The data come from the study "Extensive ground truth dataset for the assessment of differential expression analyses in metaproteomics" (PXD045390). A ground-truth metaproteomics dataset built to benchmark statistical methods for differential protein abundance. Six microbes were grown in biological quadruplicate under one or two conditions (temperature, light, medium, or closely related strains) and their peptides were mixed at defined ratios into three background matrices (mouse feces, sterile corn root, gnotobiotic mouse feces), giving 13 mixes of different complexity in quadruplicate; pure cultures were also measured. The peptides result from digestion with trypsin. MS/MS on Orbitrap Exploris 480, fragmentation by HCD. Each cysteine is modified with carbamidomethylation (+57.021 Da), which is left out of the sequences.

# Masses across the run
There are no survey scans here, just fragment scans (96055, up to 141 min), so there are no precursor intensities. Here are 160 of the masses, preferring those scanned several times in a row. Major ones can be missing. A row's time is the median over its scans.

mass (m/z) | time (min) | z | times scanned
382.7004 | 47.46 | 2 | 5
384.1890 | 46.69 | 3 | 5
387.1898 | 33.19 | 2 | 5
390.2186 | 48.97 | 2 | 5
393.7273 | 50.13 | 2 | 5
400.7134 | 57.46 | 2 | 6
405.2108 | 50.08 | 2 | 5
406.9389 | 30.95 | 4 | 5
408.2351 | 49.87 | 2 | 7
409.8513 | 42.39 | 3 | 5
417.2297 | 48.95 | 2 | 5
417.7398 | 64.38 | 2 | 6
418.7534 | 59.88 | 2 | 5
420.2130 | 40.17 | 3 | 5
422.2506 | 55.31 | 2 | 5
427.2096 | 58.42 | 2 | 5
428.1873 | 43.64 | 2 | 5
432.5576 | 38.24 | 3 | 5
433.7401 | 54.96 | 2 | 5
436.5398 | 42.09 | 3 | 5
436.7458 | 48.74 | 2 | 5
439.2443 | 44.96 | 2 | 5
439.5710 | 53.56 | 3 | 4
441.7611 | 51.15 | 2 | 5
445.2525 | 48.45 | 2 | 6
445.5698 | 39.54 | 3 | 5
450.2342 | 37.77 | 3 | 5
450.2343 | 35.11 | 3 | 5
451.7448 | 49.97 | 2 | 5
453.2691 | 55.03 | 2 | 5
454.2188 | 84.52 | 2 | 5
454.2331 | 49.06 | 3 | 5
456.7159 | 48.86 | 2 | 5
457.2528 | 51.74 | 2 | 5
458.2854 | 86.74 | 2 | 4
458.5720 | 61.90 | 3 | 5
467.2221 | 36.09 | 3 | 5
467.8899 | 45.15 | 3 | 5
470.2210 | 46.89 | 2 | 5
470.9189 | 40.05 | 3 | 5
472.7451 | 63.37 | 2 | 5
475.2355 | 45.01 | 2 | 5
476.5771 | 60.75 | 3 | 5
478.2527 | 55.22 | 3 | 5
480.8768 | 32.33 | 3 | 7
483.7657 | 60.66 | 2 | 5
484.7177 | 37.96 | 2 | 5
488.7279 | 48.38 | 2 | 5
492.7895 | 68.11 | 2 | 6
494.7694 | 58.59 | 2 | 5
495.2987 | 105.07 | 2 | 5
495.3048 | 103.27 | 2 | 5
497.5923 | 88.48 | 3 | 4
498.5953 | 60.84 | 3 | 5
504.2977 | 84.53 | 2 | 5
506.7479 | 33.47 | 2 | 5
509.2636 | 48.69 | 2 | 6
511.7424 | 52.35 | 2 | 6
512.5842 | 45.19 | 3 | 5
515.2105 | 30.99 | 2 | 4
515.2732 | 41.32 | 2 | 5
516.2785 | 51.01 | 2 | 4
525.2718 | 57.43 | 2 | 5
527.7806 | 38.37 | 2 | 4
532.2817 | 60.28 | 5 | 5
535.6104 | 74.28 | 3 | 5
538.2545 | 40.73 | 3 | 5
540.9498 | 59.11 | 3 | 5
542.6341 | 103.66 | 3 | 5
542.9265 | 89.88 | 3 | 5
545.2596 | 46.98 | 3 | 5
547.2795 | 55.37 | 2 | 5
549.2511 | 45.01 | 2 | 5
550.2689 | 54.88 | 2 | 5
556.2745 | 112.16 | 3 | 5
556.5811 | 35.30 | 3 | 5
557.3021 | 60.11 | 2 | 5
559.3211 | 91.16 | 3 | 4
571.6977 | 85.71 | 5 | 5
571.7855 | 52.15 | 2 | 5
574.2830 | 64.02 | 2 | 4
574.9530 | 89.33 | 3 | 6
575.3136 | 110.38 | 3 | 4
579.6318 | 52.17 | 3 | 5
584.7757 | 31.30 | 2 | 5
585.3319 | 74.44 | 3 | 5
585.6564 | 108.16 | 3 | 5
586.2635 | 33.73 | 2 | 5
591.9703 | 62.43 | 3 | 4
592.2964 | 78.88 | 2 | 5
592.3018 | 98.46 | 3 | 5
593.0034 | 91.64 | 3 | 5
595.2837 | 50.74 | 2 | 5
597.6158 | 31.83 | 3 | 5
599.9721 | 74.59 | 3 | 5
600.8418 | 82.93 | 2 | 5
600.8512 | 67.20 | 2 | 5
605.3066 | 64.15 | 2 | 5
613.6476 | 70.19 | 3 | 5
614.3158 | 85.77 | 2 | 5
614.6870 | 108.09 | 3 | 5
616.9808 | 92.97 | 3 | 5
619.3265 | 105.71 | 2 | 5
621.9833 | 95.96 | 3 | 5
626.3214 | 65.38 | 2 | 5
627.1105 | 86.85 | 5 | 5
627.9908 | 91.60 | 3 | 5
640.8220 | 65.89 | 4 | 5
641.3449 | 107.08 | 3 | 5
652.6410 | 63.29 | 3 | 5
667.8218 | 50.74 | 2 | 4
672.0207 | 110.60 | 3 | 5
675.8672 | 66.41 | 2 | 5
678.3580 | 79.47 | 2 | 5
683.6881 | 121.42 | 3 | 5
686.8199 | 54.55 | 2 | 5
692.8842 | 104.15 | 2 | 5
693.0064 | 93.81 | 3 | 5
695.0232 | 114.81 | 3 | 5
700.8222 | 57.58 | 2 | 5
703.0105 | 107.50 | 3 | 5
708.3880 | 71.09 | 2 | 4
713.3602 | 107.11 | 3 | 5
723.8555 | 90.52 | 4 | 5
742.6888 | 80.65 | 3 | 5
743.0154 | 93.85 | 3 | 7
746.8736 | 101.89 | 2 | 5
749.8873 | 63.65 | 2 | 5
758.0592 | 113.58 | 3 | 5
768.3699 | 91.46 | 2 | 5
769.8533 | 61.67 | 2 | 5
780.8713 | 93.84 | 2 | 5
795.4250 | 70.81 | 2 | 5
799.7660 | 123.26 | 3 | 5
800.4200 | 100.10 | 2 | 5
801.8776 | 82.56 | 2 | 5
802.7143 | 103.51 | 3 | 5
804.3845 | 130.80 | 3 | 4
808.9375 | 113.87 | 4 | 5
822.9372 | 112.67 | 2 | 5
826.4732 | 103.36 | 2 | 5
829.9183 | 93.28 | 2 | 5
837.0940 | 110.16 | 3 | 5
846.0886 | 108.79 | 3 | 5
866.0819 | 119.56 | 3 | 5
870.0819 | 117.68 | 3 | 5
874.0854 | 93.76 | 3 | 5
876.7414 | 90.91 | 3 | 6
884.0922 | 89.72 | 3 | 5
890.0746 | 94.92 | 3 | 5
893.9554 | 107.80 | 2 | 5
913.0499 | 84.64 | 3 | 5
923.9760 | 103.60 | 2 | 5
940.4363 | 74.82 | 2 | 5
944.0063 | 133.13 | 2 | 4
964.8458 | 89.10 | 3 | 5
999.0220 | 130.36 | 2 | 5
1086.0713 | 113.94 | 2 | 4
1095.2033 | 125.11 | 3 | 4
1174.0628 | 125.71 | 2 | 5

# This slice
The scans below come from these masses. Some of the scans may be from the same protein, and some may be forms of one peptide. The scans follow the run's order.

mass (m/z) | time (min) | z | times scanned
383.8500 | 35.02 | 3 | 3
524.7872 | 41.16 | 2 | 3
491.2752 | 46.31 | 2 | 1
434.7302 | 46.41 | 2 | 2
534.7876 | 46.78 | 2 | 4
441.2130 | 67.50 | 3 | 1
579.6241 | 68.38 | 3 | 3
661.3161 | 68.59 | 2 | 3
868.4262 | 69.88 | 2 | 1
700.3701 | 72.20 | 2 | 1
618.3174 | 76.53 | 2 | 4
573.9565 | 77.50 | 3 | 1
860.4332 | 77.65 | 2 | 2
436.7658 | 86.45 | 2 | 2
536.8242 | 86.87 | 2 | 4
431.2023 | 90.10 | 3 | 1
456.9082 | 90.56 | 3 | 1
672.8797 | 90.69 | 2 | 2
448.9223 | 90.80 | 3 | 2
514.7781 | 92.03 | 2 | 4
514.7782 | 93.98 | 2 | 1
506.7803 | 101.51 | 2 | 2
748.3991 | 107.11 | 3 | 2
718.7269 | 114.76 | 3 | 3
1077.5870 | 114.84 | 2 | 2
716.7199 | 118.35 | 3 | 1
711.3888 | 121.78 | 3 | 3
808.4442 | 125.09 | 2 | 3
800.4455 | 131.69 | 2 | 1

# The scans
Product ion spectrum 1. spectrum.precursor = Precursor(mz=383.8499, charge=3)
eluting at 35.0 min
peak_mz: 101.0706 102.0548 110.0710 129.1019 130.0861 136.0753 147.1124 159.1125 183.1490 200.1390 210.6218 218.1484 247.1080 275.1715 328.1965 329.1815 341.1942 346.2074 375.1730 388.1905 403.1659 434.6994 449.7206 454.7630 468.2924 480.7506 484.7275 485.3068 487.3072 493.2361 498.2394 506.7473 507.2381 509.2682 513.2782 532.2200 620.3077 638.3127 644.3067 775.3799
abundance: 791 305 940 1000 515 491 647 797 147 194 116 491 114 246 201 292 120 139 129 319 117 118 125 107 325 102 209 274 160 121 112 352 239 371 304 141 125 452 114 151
Shortlist:
* M[+15.9949]NIHEYQAK | good, 90%
* M[+15.9949]NLHEYQAK | speculative, 10%
These differ only by I and L, which have the same mass.
Protein: Succinate--CoA ligase [ADP-forming] subunit beta (sucC, Q1MAW1, Rhizobium johnstonii)
Ions assigned, assuming the first: {"y1": 147.1124, "y2": 218.1484, "y3": 346.2074, "y4": 509.2682, "y5": 638.3127, "y6": 775.3799, "y6++": 388.1905, "b3": 375.1730, "y1-H2O": 129.1019, "y1-NH3": 130.0861, "y2-H2O": 200.1390, "y3-H2O": 328.1965, "y3-NH3": 329.1815, "y5-H2O": 620.3077, "y8-NH3++": 493.2361, "immonium Q": 101.0706, "immonium E": 102.0548, "immonium H": 110.0710, "immonium Y": 136.0753}

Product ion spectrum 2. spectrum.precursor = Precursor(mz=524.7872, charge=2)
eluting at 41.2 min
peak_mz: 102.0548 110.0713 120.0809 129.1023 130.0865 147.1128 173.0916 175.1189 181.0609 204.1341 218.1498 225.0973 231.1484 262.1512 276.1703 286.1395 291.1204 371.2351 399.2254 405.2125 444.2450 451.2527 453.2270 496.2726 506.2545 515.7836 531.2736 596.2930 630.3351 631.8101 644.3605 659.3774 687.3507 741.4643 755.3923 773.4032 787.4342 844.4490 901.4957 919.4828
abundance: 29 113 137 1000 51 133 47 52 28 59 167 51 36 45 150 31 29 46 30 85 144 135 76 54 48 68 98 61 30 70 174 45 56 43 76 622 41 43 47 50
Shortlist:
* FKELSPEAK | firm, 99%
Protein: Succinate--CoA ligase [ADP-forming] subunit beta (sucC, Q1MAW1, Rhizobium johnstonii)
Ions assigned: {"y1": 147.1128, "y2": 218.1498, "y4": 444.2450, "y5": 531.2736, "y6": 644.3605, "y7": 773.4032, "y8": 901.4957, "y8++": 451.2527, "b2": 276.1703, "b3": 405.2125, "y1-H2O": 129.1023, "y1-NH3": 130.0865, "y7-H2O": 755.3923, "precursor-H2O++": 515.7836, "immonium E": 102.0548, "immonium F": 120.0809}

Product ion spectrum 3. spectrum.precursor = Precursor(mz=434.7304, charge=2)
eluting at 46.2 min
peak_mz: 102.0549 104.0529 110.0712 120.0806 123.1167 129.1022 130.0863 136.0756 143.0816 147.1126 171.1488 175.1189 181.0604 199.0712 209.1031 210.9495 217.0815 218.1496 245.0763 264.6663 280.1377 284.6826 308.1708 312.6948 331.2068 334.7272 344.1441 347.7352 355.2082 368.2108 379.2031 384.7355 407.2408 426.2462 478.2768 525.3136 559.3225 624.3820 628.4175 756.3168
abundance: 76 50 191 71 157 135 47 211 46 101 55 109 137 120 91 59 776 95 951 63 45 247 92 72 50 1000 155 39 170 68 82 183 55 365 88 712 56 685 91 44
Shortlist:
* DEVVAHAK | firm, 99%
Protein: Succinate--CoA ligase [ADP-forming] subunit beta (sucC, Q1MAW1, Rhizobium johnstonii)
Ions assigned: {"y1": 147.1126, "y2": 218.1496, "y3": 355.2082, "y4": 426.2462, "y5": 525.3136, "y6": 624.3820, "y6++": 312.6948, "b2": 245.0763, "b3": 344.1441, "y1-H2O": 129.1022, "y1-NH3": 130.0863, "y7-H2O++": 368.2108, "a2": 217.0815, "internal AH": 209.1031, "internal AHA": 280.1377, "internal VAH": 308.1708, "internal VVAH": 407.2408, "immonium E": 102.0549, "immonium H": 110.0712}

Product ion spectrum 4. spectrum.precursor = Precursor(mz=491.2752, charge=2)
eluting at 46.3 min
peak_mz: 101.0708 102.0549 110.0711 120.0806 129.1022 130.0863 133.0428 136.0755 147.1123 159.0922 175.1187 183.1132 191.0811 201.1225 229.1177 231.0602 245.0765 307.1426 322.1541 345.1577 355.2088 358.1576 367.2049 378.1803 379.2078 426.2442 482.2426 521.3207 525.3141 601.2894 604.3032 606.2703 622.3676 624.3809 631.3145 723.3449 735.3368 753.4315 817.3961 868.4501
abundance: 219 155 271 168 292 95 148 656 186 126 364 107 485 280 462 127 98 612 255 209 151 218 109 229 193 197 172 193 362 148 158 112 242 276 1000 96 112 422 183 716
Relative to scan 3, the neutral mass is about 113.09 Da heavier. The peaks in common include that scan's y1, y3, y4, y5 and y6. Moved by the same mass: scan 3's b2 to 358.1576 (b3 here).
Shortlist:
* IDEVVAHAK | firm, 99%
Protein: Succinate--CoA ligase [ADP-forming] subunit beta (sucC, Q1MAW1, Rhizobium johnstonii)
Ions assigned: {"y1": 147.1123, "y3": 355.2088, "y4": 426.2442, "y5": 525.3141, "y6": 624.3809, "y7": 753.4315, "y8": 868.4501, "b2": 229.1177, "b3": 358.1576, "y1-H2O": 129.1022, "y1-NH3": 130.0863, "a2": 201.1225, "internal VAHA": 379.2078, "immonium E": 102.0549, "immonium H": 110.0711}

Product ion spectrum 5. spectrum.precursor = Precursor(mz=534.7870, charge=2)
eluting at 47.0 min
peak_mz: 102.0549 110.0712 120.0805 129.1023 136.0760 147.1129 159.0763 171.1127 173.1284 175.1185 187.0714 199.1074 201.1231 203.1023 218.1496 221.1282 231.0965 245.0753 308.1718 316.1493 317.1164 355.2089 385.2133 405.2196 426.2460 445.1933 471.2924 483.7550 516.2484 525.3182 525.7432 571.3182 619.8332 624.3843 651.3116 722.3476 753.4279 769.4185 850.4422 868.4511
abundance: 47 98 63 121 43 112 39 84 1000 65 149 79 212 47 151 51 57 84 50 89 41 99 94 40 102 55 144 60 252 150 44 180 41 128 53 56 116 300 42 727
Relative to scan 4, this peptide measures about 87.02 Da heavier. Shared peaks include scan 4's y1, y3, y4, y5, y6, y7 and y8. Shifted by that mass: that scan's b2 to 316.1493 (b3 here).
Shortlist:
* SIDEVVAHAK | firm, 99%
Protein: Succinate--CoA ligase [ADP-forming] subunit beta (sucC, Q1MAW1, Rhizobium johnstonii)
Ions assigned: {"y1": 147.1129, "y2": 218.1496, "y3": 355.2089, "y4": 426.2460, "y5": 525.3182, "y6": 624.3843, "y7": 753.4279, "y8": 868.4511, "b2": 201.1231, "b3": 316.1493, "b4": 445.1933, "y1-H2O": 129.1023, "y8-H2O": 850.4422, "a2": 173.1284, "internal VA": 171.1127, "internal DE": 245.0753, "internal VAH": 308.1718, "immonium E": 102.0549, "immonium H": 110.0712}

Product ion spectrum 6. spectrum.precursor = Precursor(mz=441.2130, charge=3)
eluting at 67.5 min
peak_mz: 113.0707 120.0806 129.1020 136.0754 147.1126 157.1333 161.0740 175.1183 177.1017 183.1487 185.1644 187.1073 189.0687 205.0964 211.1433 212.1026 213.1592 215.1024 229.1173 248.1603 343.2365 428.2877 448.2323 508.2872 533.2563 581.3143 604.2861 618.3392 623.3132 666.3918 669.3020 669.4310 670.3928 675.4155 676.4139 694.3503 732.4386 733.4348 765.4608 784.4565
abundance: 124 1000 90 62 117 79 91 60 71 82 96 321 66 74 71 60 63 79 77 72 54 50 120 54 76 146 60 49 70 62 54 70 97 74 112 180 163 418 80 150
Shortlist:
* AFELEGAAAEDAK | good, 90%
Protein: Succinate--CoA ligase [ADP-forming] subunit beta (sucC, Q1MAW1, Rhizobium johnstonii)
Ions assigned: {"y1": 147.1126, "y5": 533.2563, "y6": 604.2861, "y1-H2O": 129.1020, "immonium F": 120.0806}

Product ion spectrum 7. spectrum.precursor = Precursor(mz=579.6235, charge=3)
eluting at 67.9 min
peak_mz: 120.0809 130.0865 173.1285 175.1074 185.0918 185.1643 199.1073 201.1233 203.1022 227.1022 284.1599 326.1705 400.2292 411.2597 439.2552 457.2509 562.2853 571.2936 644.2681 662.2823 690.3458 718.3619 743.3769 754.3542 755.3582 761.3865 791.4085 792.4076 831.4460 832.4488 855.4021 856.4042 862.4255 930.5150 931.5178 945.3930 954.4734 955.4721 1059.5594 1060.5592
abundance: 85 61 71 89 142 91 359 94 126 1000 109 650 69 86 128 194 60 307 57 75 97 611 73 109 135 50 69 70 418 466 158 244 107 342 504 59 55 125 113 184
Shortlist:
* EM[+15.9949]LGNTLVTAQTGEAGK picked at isotope +1 | fair, 80%
* something else | speculative, 20%
Protein: Succinate--CoA ligase [ADP-forming] subunit beta (sucC, Q1MAW1, Rhizobium johnstonii), if the peptide is right
Ions assigned: {"y6": 562.2853, "y7": 690.3458, "y8": 761.3865, "y9": 862.4255, "b6": 662.2823, "y1-NH3": 130.0865, "y8-H2O": 743.3769, "b3-CH4SO": 326.1705, "b6-H2O": 644.2681}

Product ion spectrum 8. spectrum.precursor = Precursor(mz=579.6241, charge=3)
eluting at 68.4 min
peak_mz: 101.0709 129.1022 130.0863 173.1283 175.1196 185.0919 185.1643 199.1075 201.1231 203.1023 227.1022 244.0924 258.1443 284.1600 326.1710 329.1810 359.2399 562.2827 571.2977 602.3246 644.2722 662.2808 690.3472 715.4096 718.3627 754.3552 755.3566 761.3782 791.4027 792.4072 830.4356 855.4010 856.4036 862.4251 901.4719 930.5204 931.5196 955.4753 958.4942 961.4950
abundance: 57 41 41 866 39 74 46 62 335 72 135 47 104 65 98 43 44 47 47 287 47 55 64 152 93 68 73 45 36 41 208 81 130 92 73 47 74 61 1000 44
Shortlist:
* EM[+15.9949]LGNTLVTAQTGEAGK picked at isotope +1 | good, 90%
Protein: Succinate--CoA ligase [ADP-forming] subunit beta (sucC, Q1MAW1, Rhizobium johnstonii)
Ions assigned: {"y6": 562.2827, "y7": 690.3472, "y8": 761.3782, "y9": 862.4251, "y10": 961.4950, "b6": 662.2808, "y1-H2O": 129.1022, "y1-NH3": 130.0863, "y3-NH3": 258.1443, "b3-CH4SO": 326.1710, "b6-H2O": 644.2722, "immonium Q": 101.0709}

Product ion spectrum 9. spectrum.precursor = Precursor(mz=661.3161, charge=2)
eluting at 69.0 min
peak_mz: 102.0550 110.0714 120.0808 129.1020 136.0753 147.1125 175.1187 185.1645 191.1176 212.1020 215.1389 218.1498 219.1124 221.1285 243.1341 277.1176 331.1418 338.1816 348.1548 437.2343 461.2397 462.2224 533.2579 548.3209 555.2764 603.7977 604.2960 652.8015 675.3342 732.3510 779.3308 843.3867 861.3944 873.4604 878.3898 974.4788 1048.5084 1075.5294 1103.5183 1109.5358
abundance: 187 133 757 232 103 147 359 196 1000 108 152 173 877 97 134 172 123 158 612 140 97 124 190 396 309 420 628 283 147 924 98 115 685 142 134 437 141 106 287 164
Same neutral mass as scan 6, in a different charge state, but 2 min later. The peaks in common include that scan's y1, y5 and y6.
Shortlist:
* AFELEGAAAEDAK | firm, 99%
Protein: Succinate--CoA ligase [ADP-forming] subunit beta (sucC, Q1MAW1, Rhizobium johnstonii)
Ions assigned: {"y1": 147.1125, "y2": 218.1498, "y4": 462.2224, "y5": 533.2579, "y6": 604.2960, "y7": 675.3342, "y8": 732.3510, "y9": 861.3944, "y10": 974.4788, "y11": 1103.5183, "b2": 219.1124, "b3": 348.1548, "b4": 461.2397, "y1-H2O": 129.1020, "y9-H2O": 843.3867, "a2": 191.1176, "precursor-NH3++": 652.8015, "internal EL-CO": 215.1389, "internal EL": 243.1341, "internal FE": 277.1176, "immonium E": 102.0550, "immonium F": 120.0808}

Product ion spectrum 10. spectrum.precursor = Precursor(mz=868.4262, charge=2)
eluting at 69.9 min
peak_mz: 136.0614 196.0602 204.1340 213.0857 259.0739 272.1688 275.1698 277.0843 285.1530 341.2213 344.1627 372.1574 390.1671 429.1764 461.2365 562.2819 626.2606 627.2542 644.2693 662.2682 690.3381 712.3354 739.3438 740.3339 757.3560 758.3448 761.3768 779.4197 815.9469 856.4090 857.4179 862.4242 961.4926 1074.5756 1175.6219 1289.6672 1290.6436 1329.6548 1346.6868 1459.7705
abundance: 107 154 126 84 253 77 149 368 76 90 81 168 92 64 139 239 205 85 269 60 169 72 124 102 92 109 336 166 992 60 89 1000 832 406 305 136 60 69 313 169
Shortlist:
* EM[+15.9949]LGNTLVTAQTGEAGK | firm, 99%
Protein: Succinate--CoA ligase [ADP-forming] subunit beta (sucC, Q1MAW1, Rhizobium johnstonii)
Ions assigned: {"y2": 204.1340, "y3": 275.1698, "y5": 461.2365, "y6": 562.2819, "y7": 690.3381, "y8": 761.3768, "y9": 862.4242, "y10": 961.4926, "y11": 1074.5756, "y12": 1175.6219, "y13": 1289.6672, "y14": 1346.6868, "y15": 1459.7705, "b2": 277.0843, "b3": 390.1671, "y14-NH3": 1329.6548, "b2-CH4SO": 213.0857, "b2-H2O": 259.0739, "b3-H2O": 372.1574, "b4-H2O": 429.1764, "b6-H2O": 644.2693, "b7-H2O": 757.3560, "internal LGN": 285.1530}

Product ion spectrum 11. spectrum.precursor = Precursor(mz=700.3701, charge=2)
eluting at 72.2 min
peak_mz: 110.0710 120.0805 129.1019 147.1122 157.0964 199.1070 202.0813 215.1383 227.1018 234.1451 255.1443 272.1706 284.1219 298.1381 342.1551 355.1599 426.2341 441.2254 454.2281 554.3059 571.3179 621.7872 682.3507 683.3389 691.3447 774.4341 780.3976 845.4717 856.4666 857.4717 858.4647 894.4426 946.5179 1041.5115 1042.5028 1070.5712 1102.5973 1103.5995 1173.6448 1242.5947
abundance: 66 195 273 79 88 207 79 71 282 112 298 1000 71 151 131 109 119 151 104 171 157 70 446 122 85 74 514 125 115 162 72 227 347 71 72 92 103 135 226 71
Shortlist:
* PEAGVTAADVAAISK | firm, 99%
Protein: Succinate--CoA ligase [ADP-forming] subunit beta (sucC, Q1MAW1, Rhizobium johnstonii)
Ions assigned: {"y1": 147.1122, "y2": 234.1451, "y8": 774.4341, "y9": 845.4717, "y10": 946.5179, "y12": 1102.5973, "y13": 1173.6448, "b2": 227.1018, "b3": 298.1381, "b4": 355.1599, "b5": 454.2281, "y1-H2O": 129.1019, "a2": 199.1070, "a5": 426.2341, "y12 isotope": 1103.5995}

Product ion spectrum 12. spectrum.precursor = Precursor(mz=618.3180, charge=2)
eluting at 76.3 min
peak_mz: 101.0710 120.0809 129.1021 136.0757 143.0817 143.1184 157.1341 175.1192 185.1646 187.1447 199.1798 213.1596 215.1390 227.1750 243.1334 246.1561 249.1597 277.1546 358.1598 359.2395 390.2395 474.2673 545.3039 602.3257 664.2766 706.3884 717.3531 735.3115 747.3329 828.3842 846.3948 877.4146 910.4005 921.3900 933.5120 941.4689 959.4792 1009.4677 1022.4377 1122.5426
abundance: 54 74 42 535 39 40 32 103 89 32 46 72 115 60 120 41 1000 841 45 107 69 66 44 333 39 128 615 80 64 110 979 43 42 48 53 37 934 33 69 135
Shortlist:
* LYIEDGADIAR | firm, 99%
Protein: Succinate--CoA ligase [ADP-forming] subunit beta (sucC, Q1MAW1, Rhizobium johnstonii)
Ions assigned: {"y1": 175.1192, "y2": 246.1561, "y3": 359.2395, "y4": 474.2673, "y5": 545.3039, "y6": 602.3257, "y7": 717.3531, "y8": 846.3948, "y9": 959.4792, "y10": 1122.5426, "b2": 277.1546, "b3": 390.2395, "y8-H2O": 828.3842, "y9-H2O": 941.4689, "a2": 249.1597, "internal IE-CO": 215.1390, "internal IE": 243.1334, "internal IED": 358.1598, "immonium Y": 136.0757}
Probably co-isolated: VLTWAMENDR (2+), giving b2 213.1596, y5 664.2766, y6 735.3115, y7 921.3900, y8 1022.4377

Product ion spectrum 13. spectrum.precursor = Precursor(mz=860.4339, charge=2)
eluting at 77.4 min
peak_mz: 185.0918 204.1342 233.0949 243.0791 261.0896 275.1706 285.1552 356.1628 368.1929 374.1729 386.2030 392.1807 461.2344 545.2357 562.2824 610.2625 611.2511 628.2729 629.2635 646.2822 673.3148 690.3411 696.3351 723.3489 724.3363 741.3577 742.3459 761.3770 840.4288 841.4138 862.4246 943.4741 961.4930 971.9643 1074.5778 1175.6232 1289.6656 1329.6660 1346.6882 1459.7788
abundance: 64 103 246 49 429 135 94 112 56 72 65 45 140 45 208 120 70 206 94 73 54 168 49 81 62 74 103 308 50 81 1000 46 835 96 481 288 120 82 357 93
Relative to scan 10, the neutral mass is about 15.98 Da lighter. Shared peaks include that scan's y8, y9, y10, y11, y12, y13, y14 and y15. Shifted by that mass: scan 10's b3 to 374.1729.
Shortlist:
* EMLGNTLVTAQTGEAGK | firm, 99%
Protein: Succinate--CoA ligase [ADP-forming] subunit beta (sucC, Q1MAW1, Rhizobium johnstonii)
Ions assigned: {"y2": 204.1342, "y3": 275.1706, "y5": 461.2344, "y6": 562.2824, "y7": 690.3411, "y8": 761.3770, "y9": 862.4246, "y10": 961.4930, "y11": 1074.5778, "y12": 1175.6232, "y13": 1289.6656, "y14": 1346.6882, "y15": 1459.7788, "b2": 261.0896, "b3": 374.1729, "b5": 545.2357, "b6": 646.2822, "y4-H2O": 386.2030, "y7-NH3": 673.3148, "y10-H2O": 943.4741, "y14-NH3": 1329.6660, "b2-H2O": 243.0791, "b3-H2O": 356.1628, "b6-H2O": 628.2729, "b6-NH3": 629.2635, "b7-H2O": 741.3577, "b7-NH3": 742.3459, "b8-H2O": 840.4288, "b8-NH3": 841.4138, "a2": 233.0949, "internal LGN": 285.1552}

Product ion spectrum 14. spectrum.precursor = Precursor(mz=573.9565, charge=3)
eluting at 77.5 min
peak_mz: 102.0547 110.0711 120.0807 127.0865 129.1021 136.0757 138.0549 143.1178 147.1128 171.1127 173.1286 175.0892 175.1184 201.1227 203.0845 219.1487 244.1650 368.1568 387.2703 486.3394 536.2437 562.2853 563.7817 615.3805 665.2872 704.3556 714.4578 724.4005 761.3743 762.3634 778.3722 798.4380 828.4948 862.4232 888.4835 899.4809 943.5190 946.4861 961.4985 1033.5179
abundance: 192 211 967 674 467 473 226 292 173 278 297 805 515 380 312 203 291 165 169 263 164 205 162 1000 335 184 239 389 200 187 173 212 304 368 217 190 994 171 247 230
Same neutral mass as scan 13, in a different charge state and at about the same time. Shared peaks include scan 13's y6, y8, y9 and y10.
Shortlist:
* EMLGNTLVTAQTGEAGK | good, 90%
Protein: Succinate--CoA ligase [ADP-forming] subunit beta (sucC, Q1MAW1, Rhizobium johnstonii)
Ions assigned: {"y1": 147.1128, "y6": 562.2853, "y8": 761.3743, "y9": 862.4232, "y10": 961.4985, "y1-H2O": 129.1021, "a1": 102.0547}
Probably co-isolated: AMDNVEVLVR (2+), giving y1 175.1184, b2 203.0845, y3 387.2703, y4 486.3394, y5 615.3805, y7 828.4948, y8 943.5190

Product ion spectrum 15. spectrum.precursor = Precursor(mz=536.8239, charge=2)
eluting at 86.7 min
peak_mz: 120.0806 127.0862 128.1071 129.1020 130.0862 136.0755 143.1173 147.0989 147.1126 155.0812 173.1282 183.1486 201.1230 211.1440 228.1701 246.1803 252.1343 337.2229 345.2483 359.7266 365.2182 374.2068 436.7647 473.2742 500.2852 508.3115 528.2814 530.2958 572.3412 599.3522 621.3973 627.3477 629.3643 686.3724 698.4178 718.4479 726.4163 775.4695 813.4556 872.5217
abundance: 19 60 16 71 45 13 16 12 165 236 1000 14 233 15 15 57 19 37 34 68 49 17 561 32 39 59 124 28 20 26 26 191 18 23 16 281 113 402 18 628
Shortlist:
* SLPGPLYVVK | firm, 99%
Protein: Succinate--CoA ligase [ADP-forming] subunit beta (sucC, Q1MAW1, Rhizobium johnstonii)
Ions assigned: {"y1": 147.1126, "y2": 246.1803, "y3": 345.2483, "y4": 508.3115, "y5": 621.3973, "y6": 718.4479, "y6++": 359.7266, "y7": 775.4695, "y8": 872.5217, "y8++": 436.7647, "b2": 201.1230, "y1-H2O": 129.1020, "y1-NH3": 130.0862, "y2-H2O": 228.1701, "a2": 173.1282, "internal PG-CO": 127.0862, "internal PG": 155.0812, "internal LP-CO": 183.1486, "internal LP": 211.1440, "internal PGP": 252.1343, "internal LPGP": 365.2182, "internal PLY": 374.2068, "internal PLYV": 473.2742, "internal PGPLY": 528.2814, "internal PLYVV": 572.3412, "internal PGPLYV": 627.3477, "immonium Y": 136.0755}

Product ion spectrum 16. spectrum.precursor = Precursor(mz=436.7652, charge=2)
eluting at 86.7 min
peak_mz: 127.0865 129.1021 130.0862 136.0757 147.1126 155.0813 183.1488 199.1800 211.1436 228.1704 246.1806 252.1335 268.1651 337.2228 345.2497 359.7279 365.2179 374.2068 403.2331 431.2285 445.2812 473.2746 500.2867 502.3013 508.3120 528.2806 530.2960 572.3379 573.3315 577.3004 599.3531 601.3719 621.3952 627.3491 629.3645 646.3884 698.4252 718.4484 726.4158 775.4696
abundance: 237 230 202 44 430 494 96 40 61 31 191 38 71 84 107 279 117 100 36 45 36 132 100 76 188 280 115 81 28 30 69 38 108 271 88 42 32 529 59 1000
Relative to scan 15, this peptide measures about 200.12 Da lighter. Recurring here: that scan's y1, y2, y3, y4, y5, y6, y6++ and y7.
Shortlist:
* PGPLYVVK | firm, 99%
Protein: Succinate--CoA ligase [ADP-forming] subunit beta (sucC, Q1MAW1, Rhizobium johnstonii)
Ions assigned: {"y1": 147.1126, "y2": 246.1806, "y3": 345.2497, "y4": 508.3120, "y5": 621.3952, "y6": 718.4484, "y6++": 359.7279, "y7": 775.4696, "b2": 155.0813, "b3": 252.1335, "b4": 365.2179, "b5": 528.2806, "b6": 627.3491, "b7": 726.4158, "y1-H2O": 129.1021, "y1-NH3": 130.0862, "y2-H2O": 228.1704, "a2": 127.0865, "a4": 337.2228, "a5": 500.2867, "a6": 599.3531, "a7": 698.4252, "internal PL-CO": 183.1488, "internal PL": 211.1436, "internal GPL": 268.1651, "internal PLY": 374.2068, "internal GPLY": 431.2285, "internal PLYV": 473.2746, "immonium Y": 136.0757}

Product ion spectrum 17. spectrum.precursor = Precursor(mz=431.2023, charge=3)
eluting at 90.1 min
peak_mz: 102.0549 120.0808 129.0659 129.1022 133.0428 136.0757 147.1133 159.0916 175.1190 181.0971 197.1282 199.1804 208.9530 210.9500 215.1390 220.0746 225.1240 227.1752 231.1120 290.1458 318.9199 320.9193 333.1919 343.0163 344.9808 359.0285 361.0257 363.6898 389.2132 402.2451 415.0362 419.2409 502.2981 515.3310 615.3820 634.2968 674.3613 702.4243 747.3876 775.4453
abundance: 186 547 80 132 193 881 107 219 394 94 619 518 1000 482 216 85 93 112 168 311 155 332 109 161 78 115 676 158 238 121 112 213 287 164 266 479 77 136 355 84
Shortlist: no confident match

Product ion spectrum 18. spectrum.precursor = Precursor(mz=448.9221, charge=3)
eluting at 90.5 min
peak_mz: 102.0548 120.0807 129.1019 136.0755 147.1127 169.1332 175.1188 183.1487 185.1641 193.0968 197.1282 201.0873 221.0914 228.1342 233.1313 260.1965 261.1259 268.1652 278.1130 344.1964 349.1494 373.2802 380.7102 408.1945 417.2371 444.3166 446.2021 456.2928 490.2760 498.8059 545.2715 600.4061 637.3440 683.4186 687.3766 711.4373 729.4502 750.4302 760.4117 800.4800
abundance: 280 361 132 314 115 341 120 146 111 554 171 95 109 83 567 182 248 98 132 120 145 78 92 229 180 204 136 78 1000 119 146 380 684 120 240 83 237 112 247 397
Shortlist:
* GYGAPVAEGVAILK | firm, 99%
Protein: Succinate--CoA ligase [ADP-forming] subunit beta (sucC, Q1MAW1, Rhizobium johnstonii)
Ions assigned: {"y1": 147.1127, "y2": 260.1965, "y3": 373.2802, "y4": 444.3166, "y6": 600.4061, "y7": 729.4502, "y8": 800.4800, "y10++": 498.8059, "b2": 221.0914, "b3": 278.1130, "b4": 349.1494, "b5": 446.2021, "b6": 545.2715, "y1-H2O": 129.1019, "y7-H2O": 711.4373, "a2": 193.0968, "internal GVA": 228.1342, "internal APV": 268.1652, "immonium E": 102.0548, "immonium Y": 136.0755}
Probably co-isolated: M[+15.9949]LFPFAR (2+), giving y1 175.1188, b2 261.1259, b3 408.1945, y4 490.2760, y5 637.3440, y6 750.4302

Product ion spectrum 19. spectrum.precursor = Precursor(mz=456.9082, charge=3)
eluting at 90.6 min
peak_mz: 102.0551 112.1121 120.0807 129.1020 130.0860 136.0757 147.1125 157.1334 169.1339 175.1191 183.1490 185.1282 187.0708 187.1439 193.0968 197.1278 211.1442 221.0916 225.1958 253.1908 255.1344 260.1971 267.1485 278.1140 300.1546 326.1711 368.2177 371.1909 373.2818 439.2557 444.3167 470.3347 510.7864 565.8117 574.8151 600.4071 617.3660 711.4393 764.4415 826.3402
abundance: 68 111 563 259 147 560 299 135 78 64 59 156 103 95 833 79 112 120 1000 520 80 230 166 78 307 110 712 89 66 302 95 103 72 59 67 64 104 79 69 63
Relative to scan 18, this peptide measures about 23.96 Da heavier. Recurring here: scan 18's b2, b3, y1, y2, y3, y4 and y6. Shifted by that mass, divided by the ion's charge: scan 18's y10++ to 510.7864.
Shortlist:
* GYGAPVAEGVAILK and an aluminium ion in place of three protons (+23.958 Da), position not fixed by the fragments | good, 90%
Protein: Succinate--CoA ligase [ADP-forming] subunit beta (sucC, Q1MAW1, Rhizobium johnstonii)
Ions assigned: {"y1": 147.1125, "y2": 260.1971, "y3": 373.2818, "y3++": 187.1439, "y4": 444.3167, "y6": 600.4071, "y10++": 510.7864, "y12++": 574.8151, "b2": 221.0916, "b3": 278.1140, "y1-H2O": 129.1020, "y1-NH3": 130.0860, "y12-H2O++": 565.8117, "a2": 193.0968, "immonium Y": 136.0757}

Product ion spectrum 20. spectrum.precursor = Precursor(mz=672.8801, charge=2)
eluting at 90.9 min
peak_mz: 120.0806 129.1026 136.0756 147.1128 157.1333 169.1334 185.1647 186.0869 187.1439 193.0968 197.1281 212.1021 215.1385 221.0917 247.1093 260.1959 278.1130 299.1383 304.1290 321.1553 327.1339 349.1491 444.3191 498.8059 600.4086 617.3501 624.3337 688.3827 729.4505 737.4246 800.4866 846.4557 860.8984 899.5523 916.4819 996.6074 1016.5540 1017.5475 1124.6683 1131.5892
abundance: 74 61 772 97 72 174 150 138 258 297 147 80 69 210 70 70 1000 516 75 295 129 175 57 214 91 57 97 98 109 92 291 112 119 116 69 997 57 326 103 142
Same neutral mass as scan 18, in a different charge state and at about the same time. The peaks in common include that scan's b4, y1, y2, y4, y6, y7, y8 and y10++.
Shortlist:
* GYGAPVAEGVAILK | firm, 99%
Protein: Succinate--CoA ligase [ADP-forming] subunit beta (sucC, Q1MAW1, Rhizobium johnstonii)
Ions assigned: {"y1": 147.1128, "y2": 260.1959, "y4": 444.3191, "y6": 600.4086, "y7": 729.4505, "y8": 800.4866, "y9": 899.5523, "y10": 996.6074, "y10++": 498.8059, "y12": 1124.6683, "b2": 221.0917, "b3": 278.1130, "b4": 349.1491, "y1-H2O": 129.1026, "a2": 193.0968, "a4": 321.1553, "internal PV-CO": 169.1334, "internal PV": 197.1281, "immonium Y": 136.0756}

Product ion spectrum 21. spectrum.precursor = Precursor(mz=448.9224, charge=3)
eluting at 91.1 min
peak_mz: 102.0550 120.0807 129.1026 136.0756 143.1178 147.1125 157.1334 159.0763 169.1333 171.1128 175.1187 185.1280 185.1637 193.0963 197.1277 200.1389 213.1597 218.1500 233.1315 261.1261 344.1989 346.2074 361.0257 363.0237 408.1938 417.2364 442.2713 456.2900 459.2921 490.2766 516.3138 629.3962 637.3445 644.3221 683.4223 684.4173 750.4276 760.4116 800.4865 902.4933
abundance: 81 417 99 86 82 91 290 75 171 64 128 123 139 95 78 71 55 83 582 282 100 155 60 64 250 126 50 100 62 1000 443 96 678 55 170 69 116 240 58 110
Shortlist:
* ALSAVSDALGLGAAK picked at isotope +1 | good, 90%
Protein: Flagellin (flaB, Q1MLE0, Rhizobium johnstonii)
Ions assigned: {"y1": 147.1125, "y2": 218.1500, "y4": 346.2074, "y5": 459.2921, "y6": 516.3138, "y7": 629.3962, "y10": 902.4933, "b2": 185.1280, "b7": 644.3221, "y1-H2O": 129.1026, "y2-H2O": 200.1389, "a2": 157.1334}
Probably co-isolated: M[+15.9949]LFPFAR (2+), giving y1 175.1187, b2 261.1261, b3 408.1938, y4 490.2766, y5 637.3445, y6 750.4276

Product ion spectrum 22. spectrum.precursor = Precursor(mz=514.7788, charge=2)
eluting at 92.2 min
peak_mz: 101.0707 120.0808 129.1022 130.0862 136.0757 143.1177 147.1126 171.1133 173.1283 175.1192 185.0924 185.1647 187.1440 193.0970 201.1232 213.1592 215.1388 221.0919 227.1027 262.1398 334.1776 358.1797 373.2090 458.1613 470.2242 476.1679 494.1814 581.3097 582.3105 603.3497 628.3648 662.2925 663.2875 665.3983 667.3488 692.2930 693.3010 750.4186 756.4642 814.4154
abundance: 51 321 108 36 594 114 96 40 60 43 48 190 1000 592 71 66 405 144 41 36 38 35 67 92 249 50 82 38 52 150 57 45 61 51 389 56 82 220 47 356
Shortlist:
* TLFPM[+15.9949]LYK | good, 90%
Protein: Succinate--CoA ligase [ADP-forming] subunit beta (sucC, Q1MAW1, Rhizobium johnstonii)
Ions assigned: {"y1": 147.1126, "y5": 667.3488, "y5++": 334.1776, "y6": 814.4154, "b2": 215.1388, "y1-H2O": 129.1022, "y1-NH3": 130.0862, "y5-CH4SO": 603.3497, "y6-CH4SO": 750.4186, "a2": 187.1440, "internal PM[+15.9949]L": 358.1797, "immonium F": 120.0808, "immonium Y": 136.0757}

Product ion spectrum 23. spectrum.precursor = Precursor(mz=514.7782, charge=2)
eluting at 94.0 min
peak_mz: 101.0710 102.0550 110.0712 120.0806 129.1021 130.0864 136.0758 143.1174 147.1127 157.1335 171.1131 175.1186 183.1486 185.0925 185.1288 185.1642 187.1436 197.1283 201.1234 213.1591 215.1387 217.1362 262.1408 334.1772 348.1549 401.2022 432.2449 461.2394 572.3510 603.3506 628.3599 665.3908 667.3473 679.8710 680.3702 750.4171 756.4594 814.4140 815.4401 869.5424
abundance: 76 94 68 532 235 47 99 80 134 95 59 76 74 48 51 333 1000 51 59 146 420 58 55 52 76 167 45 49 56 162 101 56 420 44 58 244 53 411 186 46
Same precursor as scan 22, but 2 min later. The peaks in common include scan 22's b2, y1, y5, y5++ and y6.
Shortlist:
* TLFPM[+15.9949]LYK | good, 90%
Protein: Succinate--CoA ligase [ADP-forming] subunit beta (sucC, Q1MAW1, Rhizobium johnstonii)
Ions assigned: {"y1": 147.1127, "y5": 667.3473, "y5++": 334.1772, "y6": 814.4140, "b2": 215.1387, "y1-H2O": 129.1021, "y1-NH3": 130.0864, "y5-CH4SO": 603.3506, "y6-CH4SO": 750.4171, "b2-H2O": 197.1283, "a2": 187.1436, "immonium F": 120.0806, "immonium Y": 136.0758}

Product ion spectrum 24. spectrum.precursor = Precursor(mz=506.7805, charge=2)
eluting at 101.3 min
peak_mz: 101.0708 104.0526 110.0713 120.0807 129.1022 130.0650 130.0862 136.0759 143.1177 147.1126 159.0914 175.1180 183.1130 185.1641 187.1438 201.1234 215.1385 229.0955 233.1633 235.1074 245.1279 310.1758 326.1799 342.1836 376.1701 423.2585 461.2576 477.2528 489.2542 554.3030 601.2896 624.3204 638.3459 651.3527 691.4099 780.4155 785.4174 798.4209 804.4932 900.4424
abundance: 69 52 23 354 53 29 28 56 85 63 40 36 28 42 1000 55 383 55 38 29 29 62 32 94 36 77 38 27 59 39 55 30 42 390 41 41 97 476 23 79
Compared with scan 23, this peptide measures about 16.00 Da lighter. Shared peaks include that scan's b2 and y1. Shifted by that mass, divided by the ion's charge: that scan's y5 to 651.3527, y5++ to 326.1799, y6 to 798.4209.
Shortlist:
* TLFPMLYK | firm, 99%
Protein: Succinate--CoA ligase [ADP-forming] subunit beta (sucC, Q1MAW1, Rhizobium johnstonii)
Ions assigned: {"y1": 147.1126, "y2": 310.1758, "y3": 423.2585, "y4": 554.3030, "y5": 651.3527, "y5++": 326.1799, "y6": 798.4209, "b2": 215.1385, "y1-H2O": 129.1022, "y1-NH3": 130.0862, "a2": 187.1438, "internal FP": 245.1279, "internal PML": 342.1836, "internal FPM": 376.1701, "internal LFPM": 489.2542, "immonium M": 104.0526, "immonium F": 120.0807, "immonium Y": 136.0759}

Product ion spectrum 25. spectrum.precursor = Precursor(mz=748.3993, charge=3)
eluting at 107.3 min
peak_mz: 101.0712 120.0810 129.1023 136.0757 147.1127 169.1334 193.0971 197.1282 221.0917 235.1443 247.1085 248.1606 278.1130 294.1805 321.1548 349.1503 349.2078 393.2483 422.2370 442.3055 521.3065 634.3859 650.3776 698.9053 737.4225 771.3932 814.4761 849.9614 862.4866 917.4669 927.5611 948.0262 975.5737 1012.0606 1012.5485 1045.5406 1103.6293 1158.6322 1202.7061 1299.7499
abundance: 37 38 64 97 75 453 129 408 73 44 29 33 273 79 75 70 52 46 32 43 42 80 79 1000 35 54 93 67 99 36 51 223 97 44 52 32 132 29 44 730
Compared with scan 20, the neutral mass is about 898.43 Da heavier. The peaks in common include scan 20's b2, b3, b4 and y1. Shifted by that mass, divided by the ion's charge: that scan's y2 to 1158.6322 (y11 here), y10++ to 948.0262 (y19++ here).
Shortlist:
* GYGAPVAEGVAILKVEEAEAAAK | good, 90%
Protein: Succinate--CoA ligase [ADP-forming] subunit beta (sucC, Q1MAW1, Rhizobium johnstonii)
Ions assigned: {"y1": 147.1127, "y10": 1045.5406, "y11": 1158.6322, "y17++": 849.9614, "y19++": 948.0262, "y21++": 1012.0606, "b2": 221.0917, "b3": 278.1130, "b4": 349.1503, "y1-H2O": 129.1023, "a2": 193.0971, "a4": 321.1548, "immonium Y": 136.0757}
Probably co-isolated: VPPVQLLDATLTTK (2+), giving b2 197.1282, y2 248.1606, b3 294.1805, y3 349.2078, b4 393.2483, b5 521.3065, y8 862.4866, y9 975.5737, y10 1103.6293, y12 1299.7499

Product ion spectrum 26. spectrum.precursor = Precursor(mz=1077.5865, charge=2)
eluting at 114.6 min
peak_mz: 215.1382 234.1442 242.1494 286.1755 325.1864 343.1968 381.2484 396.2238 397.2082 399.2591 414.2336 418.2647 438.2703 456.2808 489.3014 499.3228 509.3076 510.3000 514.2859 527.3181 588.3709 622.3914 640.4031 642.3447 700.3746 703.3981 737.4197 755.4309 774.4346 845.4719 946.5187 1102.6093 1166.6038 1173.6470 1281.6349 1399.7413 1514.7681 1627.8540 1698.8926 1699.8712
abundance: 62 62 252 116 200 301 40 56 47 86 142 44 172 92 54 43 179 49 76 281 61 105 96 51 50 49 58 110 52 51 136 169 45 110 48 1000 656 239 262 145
Compared with scan 11, this peptide measures about 754.43 Da heavier. The peaks in common include scan 11's y2, y8, y9, y10, y12 and y13.
Shortlist:
* IQTIAIDPEAGVTAADVAAISK | firm, 99%
Protein: Succinate--CoA ligase [ADP-forming] subunit beta (sucC, Q1MAW1, Rhizobium johnstonii)
Ions assigned: {"y2": 234.1442, "y4": 418.2647, "y5": 489.3014, "y6": 588.3709, "y7": 703.3981, "y8": 774.4346, "y9": 845.4719, "y10": 946.5187, "y12": 1102.6093, "y13": 1173.6470, "y15": 1399.7413, "y15++": 700.3746, "y16": 1514.7681, "y17": 1627.8540, "y18": 1698.8926, "b2": 242.1494, "b3": 343.1968, "b4": 456.2808, "b5": 527.3181, "b6": 640.4031, "b7": 755.4309, "b3-H2O": 325.1864, "b4-H2O": 438.2703, "b5-H2O": 509.3076, "b6-H2O": 622.3914, "b7-H2O": 737.4197, "a5": 499.3228, "internal TI": 215.1382, "internal TIA": 286.1755, "internal AIDP": 397.2082, "internal TIAI": 399.2591, "internal QTIA": 414.2336}

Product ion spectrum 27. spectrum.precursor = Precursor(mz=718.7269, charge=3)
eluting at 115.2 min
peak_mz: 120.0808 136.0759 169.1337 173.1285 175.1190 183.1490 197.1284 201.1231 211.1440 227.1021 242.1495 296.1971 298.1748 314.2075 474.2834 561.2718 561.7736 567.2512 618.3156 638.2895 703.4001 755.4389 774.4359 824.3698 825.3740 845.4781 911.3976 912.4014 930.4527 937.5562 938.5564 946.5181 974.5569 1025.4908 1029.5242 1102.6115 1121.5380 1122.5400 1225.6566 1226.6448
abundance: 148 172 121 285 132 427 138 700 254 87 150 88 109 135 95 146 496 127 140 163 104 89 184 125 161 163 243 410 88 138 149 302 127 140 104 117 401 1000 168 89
The same neutral mass as scan 26, at another charge. The peaks in common include scan 26's b2, b7, y7, y8, y9, y10 and y12.
Shortlist:
* IQTIAIDPEAGVTAADVAAISK | good, 90%
Protein: Succinate--CoA ligase [ADP-forming] subunit beta (sucC, Q1MAW1, Rhizobium johnstonii)
Ions assigned: {"y7": 703.4001, "y8": 774.4359, "y9": 845.4781, "y10": 946.5181, "y12": 1102.6115, "b2": 242.1495, "b7": 755.4389, "y4-NH3++": 201.1231}
Probably co-isolated: SLLPLSWAGGYDR (2+), giving y1 175.1190, b3 314.2075, y5 567.2512, y6 638.2895, y7 824.3698, y8 911.3976, y10 1121.5380

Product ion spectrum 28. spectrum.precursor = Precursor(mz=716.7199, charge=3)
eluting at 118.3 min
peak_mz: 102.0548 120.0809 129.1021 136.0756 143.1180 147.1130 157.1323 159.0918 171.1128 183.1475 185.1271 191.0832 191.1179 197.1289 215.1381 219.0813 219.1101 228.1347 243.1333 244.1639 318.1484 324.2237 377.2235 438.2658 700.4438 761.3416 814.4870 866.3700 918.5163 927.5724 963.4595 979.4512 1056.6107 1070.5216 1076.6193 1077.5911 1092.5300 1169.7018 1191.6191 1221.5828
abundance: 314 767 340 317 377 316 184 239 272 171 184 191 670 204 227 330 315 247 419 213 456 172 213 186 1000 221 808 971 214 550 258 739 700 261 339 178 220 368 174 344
Shortlist:
* AFGEKDM[+15.9949]ALLEINPLIVMK | firm, 99%
Protein: Succinate--CoA ligase [ADP-forming] subunit beta (sucC, Q1MAW1, Rhizobium johnstonii)
Ions assigned: {"y1": 147.1130, "y3": 377.2235, "y6": 700.4438, "y7": 814.4870, "y8": 927.5724, "y9": 1056.6107, "y10": 1169.7018, "b2": 219.1101, "b8": 866.3700, "b9": 979.4512, "b10": 1092.5300, "b11": 1221.5828, "y1-H2O": 129.1021, "a2": 191.1179, "internal AL-CO": 157.1323, "internal AL": 185.1271, "internal M[+15.9949]A-CO": 191.0832, "internal LE-CO": 215.1381, "internal M[+15.9949]A": 219.0813, "internal IN": 228.1347, "internal LE": 243.1333, "immonium E": 102.0548, "immonium F": 120.0809}

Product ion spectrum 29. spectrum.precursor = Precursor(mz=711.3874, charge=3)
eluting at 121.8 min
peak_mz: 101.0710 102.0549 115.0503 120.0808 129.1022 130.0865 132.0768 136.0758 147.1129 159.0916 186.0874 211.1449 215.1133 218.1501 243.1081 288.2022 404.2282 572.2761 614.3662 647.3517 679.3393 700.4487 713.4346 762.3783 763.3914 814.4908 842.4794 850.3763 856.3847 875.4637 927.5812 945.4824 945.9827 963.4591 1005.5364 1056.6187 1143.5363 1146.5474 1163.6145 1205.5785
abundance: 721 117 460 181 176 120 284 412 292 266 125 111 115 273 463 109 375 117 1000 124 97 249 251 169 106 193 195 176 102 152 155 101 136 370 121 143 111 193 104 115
Against scan 28, this peptide measures about 16.00 Da lighter. The peaks in common include that scan's y1, y6, y7, y8 and y9. Moved by the same mass: that scan's b8 to 850.3763, b9 to 963.4591, b11 to 1205.5785.
Shortlist:
* AFGEKDMALLEINPLIVMK | good, 90%
Protein: Succinate--CoA ligase [ADP-forming] subunit beta (sucC, Q1MAW1, Rhizobium johnstonii)
Ions assigned: {"y1": 147.1129, "y6": 700.4487, "y7": 814.4908, "y8": 927.5812, "y9": 1056.6187, "b8": 850.3763, "b9": 963.4591, "b11": 1205.5785, "y1-H2O": 129.1022, "y1-NH3": 130.0865, "immonium E": 102.0549, "immonium F": 120.0808}
Probably co-isolated: DYVSRDEPLAILDFPDIR (3+), giving y2 288.2022, y5 647.3517, y6 762.3783, y7 875.4637, b10 1146.5474

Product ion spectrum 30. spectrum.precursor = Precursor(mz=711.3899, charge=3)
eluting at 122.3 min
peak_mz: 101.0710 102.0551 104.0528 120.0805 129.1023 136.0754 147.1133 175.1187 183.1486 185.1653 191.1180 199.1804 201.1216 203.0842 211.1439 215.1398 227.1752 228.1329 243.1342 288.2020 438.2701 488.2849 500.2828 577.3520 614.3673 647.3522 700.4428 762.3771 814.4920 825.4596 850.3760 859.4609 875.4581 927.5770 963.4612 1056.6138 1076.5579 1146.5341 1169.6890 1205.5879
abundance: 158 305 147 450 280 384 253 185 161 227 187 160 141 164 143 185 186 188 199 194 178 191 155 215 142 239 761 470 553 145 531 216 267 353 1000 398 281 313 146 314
Same precursor as scan 29 and at about the same time. Recurring here: scan 29's b8, b9, b11, y1, y6, y7, y8 and y9.
Shortlist:
* AFGEKDMALLEINPLIVMK | good, 90%
Protein: Succinate--CoA ligase [ADP-forming] subunit beta (sucC, Q1MAW1, Rhizobium johnstonii)
Ions assigned: {"y1": 147.1133, "y6": 700.4428, "y7": 814.4920, "y8": 927.5770, "y9": 1056.6138, "y10": 1169.6890, "b8": 850.3760, "b9": 963.4612, "b10": 1076.5579, "b11": 1205.5879, "y1-H2O": 129.1023, "a2": 191.1180, "internal PL-CO": 183.1486, "internal LL-CO": 199.1804, "internal MA": 203.0842, "internal PL": 211.1439, "internal LE-CO": 215.1398, "internal LL": 227.1752, "internal IN": 228.1329, "internal LE": 243.1342, "internal INPL": 438.2701, "immonium E": 102.0551, "immonium M": 104.0528, "immonium F": 120.0805}
Probably co-isolated: DYVSRDEPLAILDFPDIR (3+), giving y1 175.1187, y2 288.2020, y4 500.2828, y5 647.3522, y6 762.3771, y7 875.4581

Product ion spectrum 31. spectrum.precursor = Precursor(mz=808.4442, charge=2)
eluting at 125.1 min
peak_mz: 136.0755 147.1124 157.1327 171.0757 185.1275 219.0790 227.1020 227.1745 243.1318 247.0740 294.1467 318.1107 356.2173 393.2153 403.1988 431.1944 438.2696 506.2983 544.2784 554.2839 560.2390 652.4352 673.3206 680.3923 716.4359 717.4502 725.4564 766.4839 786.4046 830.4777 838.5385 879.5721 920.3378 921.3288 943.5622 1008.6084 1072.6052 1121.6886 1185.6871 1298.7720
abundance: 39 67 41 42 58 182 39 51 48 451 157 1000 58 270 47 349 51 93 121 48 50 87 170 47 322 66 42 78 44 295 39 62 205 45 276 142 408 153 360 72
Shortlist:
* DMALLEINPLIVM[+15.9949]K | firm, 99%
Protein: Succinate--CoA ligase [ADP-forming] subunit beta (sucC, Q1MAW1, Rhizobium johnstonii)
Ions assigned: {"y1": 147.1124, "y2": 294.1467, "y3": 393.2153, "y4": 506.2983, "y6": 716.4359, "y7": 830.4777, "y8": 943.5622, "y9": 1072.6052, "y10": 1185.6871, "y11": 1298.7720, "b2": 247.0740, "b3": 318.1107, "b4": 431.1944, "b5": 544.2784, "b6": 673.3206, "b7": 786.4046, "y6-CH4SO": 652.4352, "y7-CH4SO": 766.4839, "y9-CH4SO": 1008.6084, "y10-CH4SO": 1121.6886, "a2": 219.0790, "a4": 403.1988, "internal AL-CO": 157.1327, "internal AL": 185.1275, "internal LL": 227.1745, "internal LE": 243.1318, "internal LLE": 356.2173, "internal INPL": 438.2696}

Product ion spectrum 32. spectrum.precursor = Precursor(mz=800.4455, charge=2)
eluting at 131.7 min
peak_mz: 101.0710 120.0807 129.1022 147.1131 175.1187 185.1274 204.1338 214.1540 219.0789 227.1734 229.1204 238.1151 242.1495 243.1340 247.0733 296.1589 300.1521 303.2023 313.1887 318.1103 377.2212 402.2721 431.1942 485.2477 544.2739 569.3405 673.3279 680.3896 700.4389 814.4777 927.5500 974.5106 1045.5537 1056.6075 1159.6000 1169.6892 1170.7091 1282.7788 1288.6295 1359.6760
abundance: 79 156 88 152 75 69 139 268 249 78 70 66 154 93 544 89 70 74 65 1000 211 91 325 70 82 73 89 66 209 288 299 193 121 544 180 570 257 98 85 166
Compared with scan 31, this peptide measures about 16.00 Da lighter. Recurring here: scan 31's b2, b3, b4, b5, b6 and y1. Shifted by that mass: scan 31's y3 to 377.2212, y6 to 700.4389, y7 to 814.4777, y9 to 1056.6075, y10 to 1169.6892.
Shortlist:
* DMALLEINPLIVMK | firm, 99%
Protein: Succinate--CoA ligase [ADP-forming] subunit beta (sucC, Q1MAW1, Rhizobium johnstonii)
Ions assigned: {"y1": 147.1131, "y3": 377.2212, "y6": 700.4389, "y7": 814.4777, "y9": 1056.6075, "y10": 1169.6892, "y11": 1282.7788, "b2": 247.0733, "b3": 318.1103, "b4": 431.1942, "b5": 544.2739, "b6": 673.3279, "y1-H2O": 129.1022, "a2": 219.0789, "internal AL": 185.1274, "internal LL": 227.1734, "internal LE": 243.1340}
Probably co-isolated: QIAENAGDEASIVVGK (2+), giving y2 204.1338, b2 242.1495, y3 303.2023, y4 402.2721, y10 974.5106, y11 1045.5537, y13 1288.6295, y14 1359.6760

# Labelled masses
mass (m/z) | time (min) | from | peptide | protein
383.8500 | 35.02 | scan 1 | M[+15.9949]NIHEYQAK | sucC
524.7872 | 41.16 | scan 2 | FKELSPEAK | sucC
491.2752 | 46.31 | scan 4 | IDEVVAHAK | sucC
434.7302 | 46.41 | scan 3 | DEVVAHAK | sucC
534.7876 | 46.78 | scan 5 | SIDEVVAHAK | sucC
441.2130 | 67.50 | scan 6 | AFELEGAAAEDAK | sucC
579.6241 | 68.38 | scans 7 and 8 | EM[+15.9949]LGNTLVTAQTGEAGK picked at isotope +1 | sucC
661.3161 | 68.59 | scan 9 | AFELEGAAAEDAK | sucC
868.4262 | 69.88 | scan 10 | EM[+15.9949]LGNTLVTAQTGEAGK | sucC
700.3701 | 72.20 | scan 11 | PEAGVTAADVAAISK | sucC
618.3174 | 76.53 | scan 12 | LYIEDGADIAR | sucC
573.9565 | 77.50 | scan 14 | EMLGNTLVTAQTGEAGK | sucC
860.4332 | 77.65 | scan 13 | EMLGNTLVTAQTGEAGK | sucC
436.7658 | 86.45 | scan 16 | PGPLYVVK | sucC
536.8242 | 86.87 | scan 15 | SLPGPLYVVK | sucC
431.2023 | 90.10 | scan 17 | unlabelled | -
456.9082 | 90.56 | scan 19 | GYGAPVAEGVAILK, carrying an aluminium ion in place of three protons (+23.958 Da) at an undetermined site | sucC
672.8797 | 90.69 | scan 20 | GYGAPVAEGVAILK | sucC
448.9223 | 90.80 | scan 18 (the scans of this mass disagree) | GYGAPVAEGVAILK | sucC
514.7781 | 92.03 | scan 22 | TLFPM[+15.9949]LYK | sucC
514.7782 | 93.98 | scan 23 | TLFPM[+15.9949]LYK | sucC
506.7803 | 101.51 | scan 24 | TLFPMLYK | sucC
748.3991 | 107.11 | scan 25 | GYGAPVAEGVAILKVEEAEAAAK | sucC
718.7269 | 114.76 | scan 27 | IQTIAIDPEAGVTAADVAAISK | sucC
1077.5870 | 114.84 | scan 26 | IQTIAIDPEAGVTAADVAAISK | sucC
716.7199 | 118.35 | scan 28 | AFGEKDM[+15.9949]ALLEINPLIVMK | sucC
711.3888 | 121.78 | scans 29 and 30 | AFGEKDMALLEINPLIVMK | sucC
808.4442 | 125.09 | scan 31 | DMALLEINPLIVM[+15.9949]K | sucC
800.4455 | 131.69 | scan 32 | DMALLEINPLIVMK | sucC

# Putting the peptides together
- Scans 1, 2, 3, 4, 5, 6, 8, 9, 10, 11, 12, 13, 14, 15, 16, 18, 19, 20, 22, 23, 24, 25, 26, 27, 28, 29, 30, 31 and 32: 17 peptides of Succinate--CoA ligase [ADP-forming] subunit beta (sucC, Q1MAW1, Rhizobium johnstonii). These scans cover residues 1-9, 14-46, 59-67, 75-101, 106-116 and 154-215 of its 397 residues. Scan 7 may belong here too.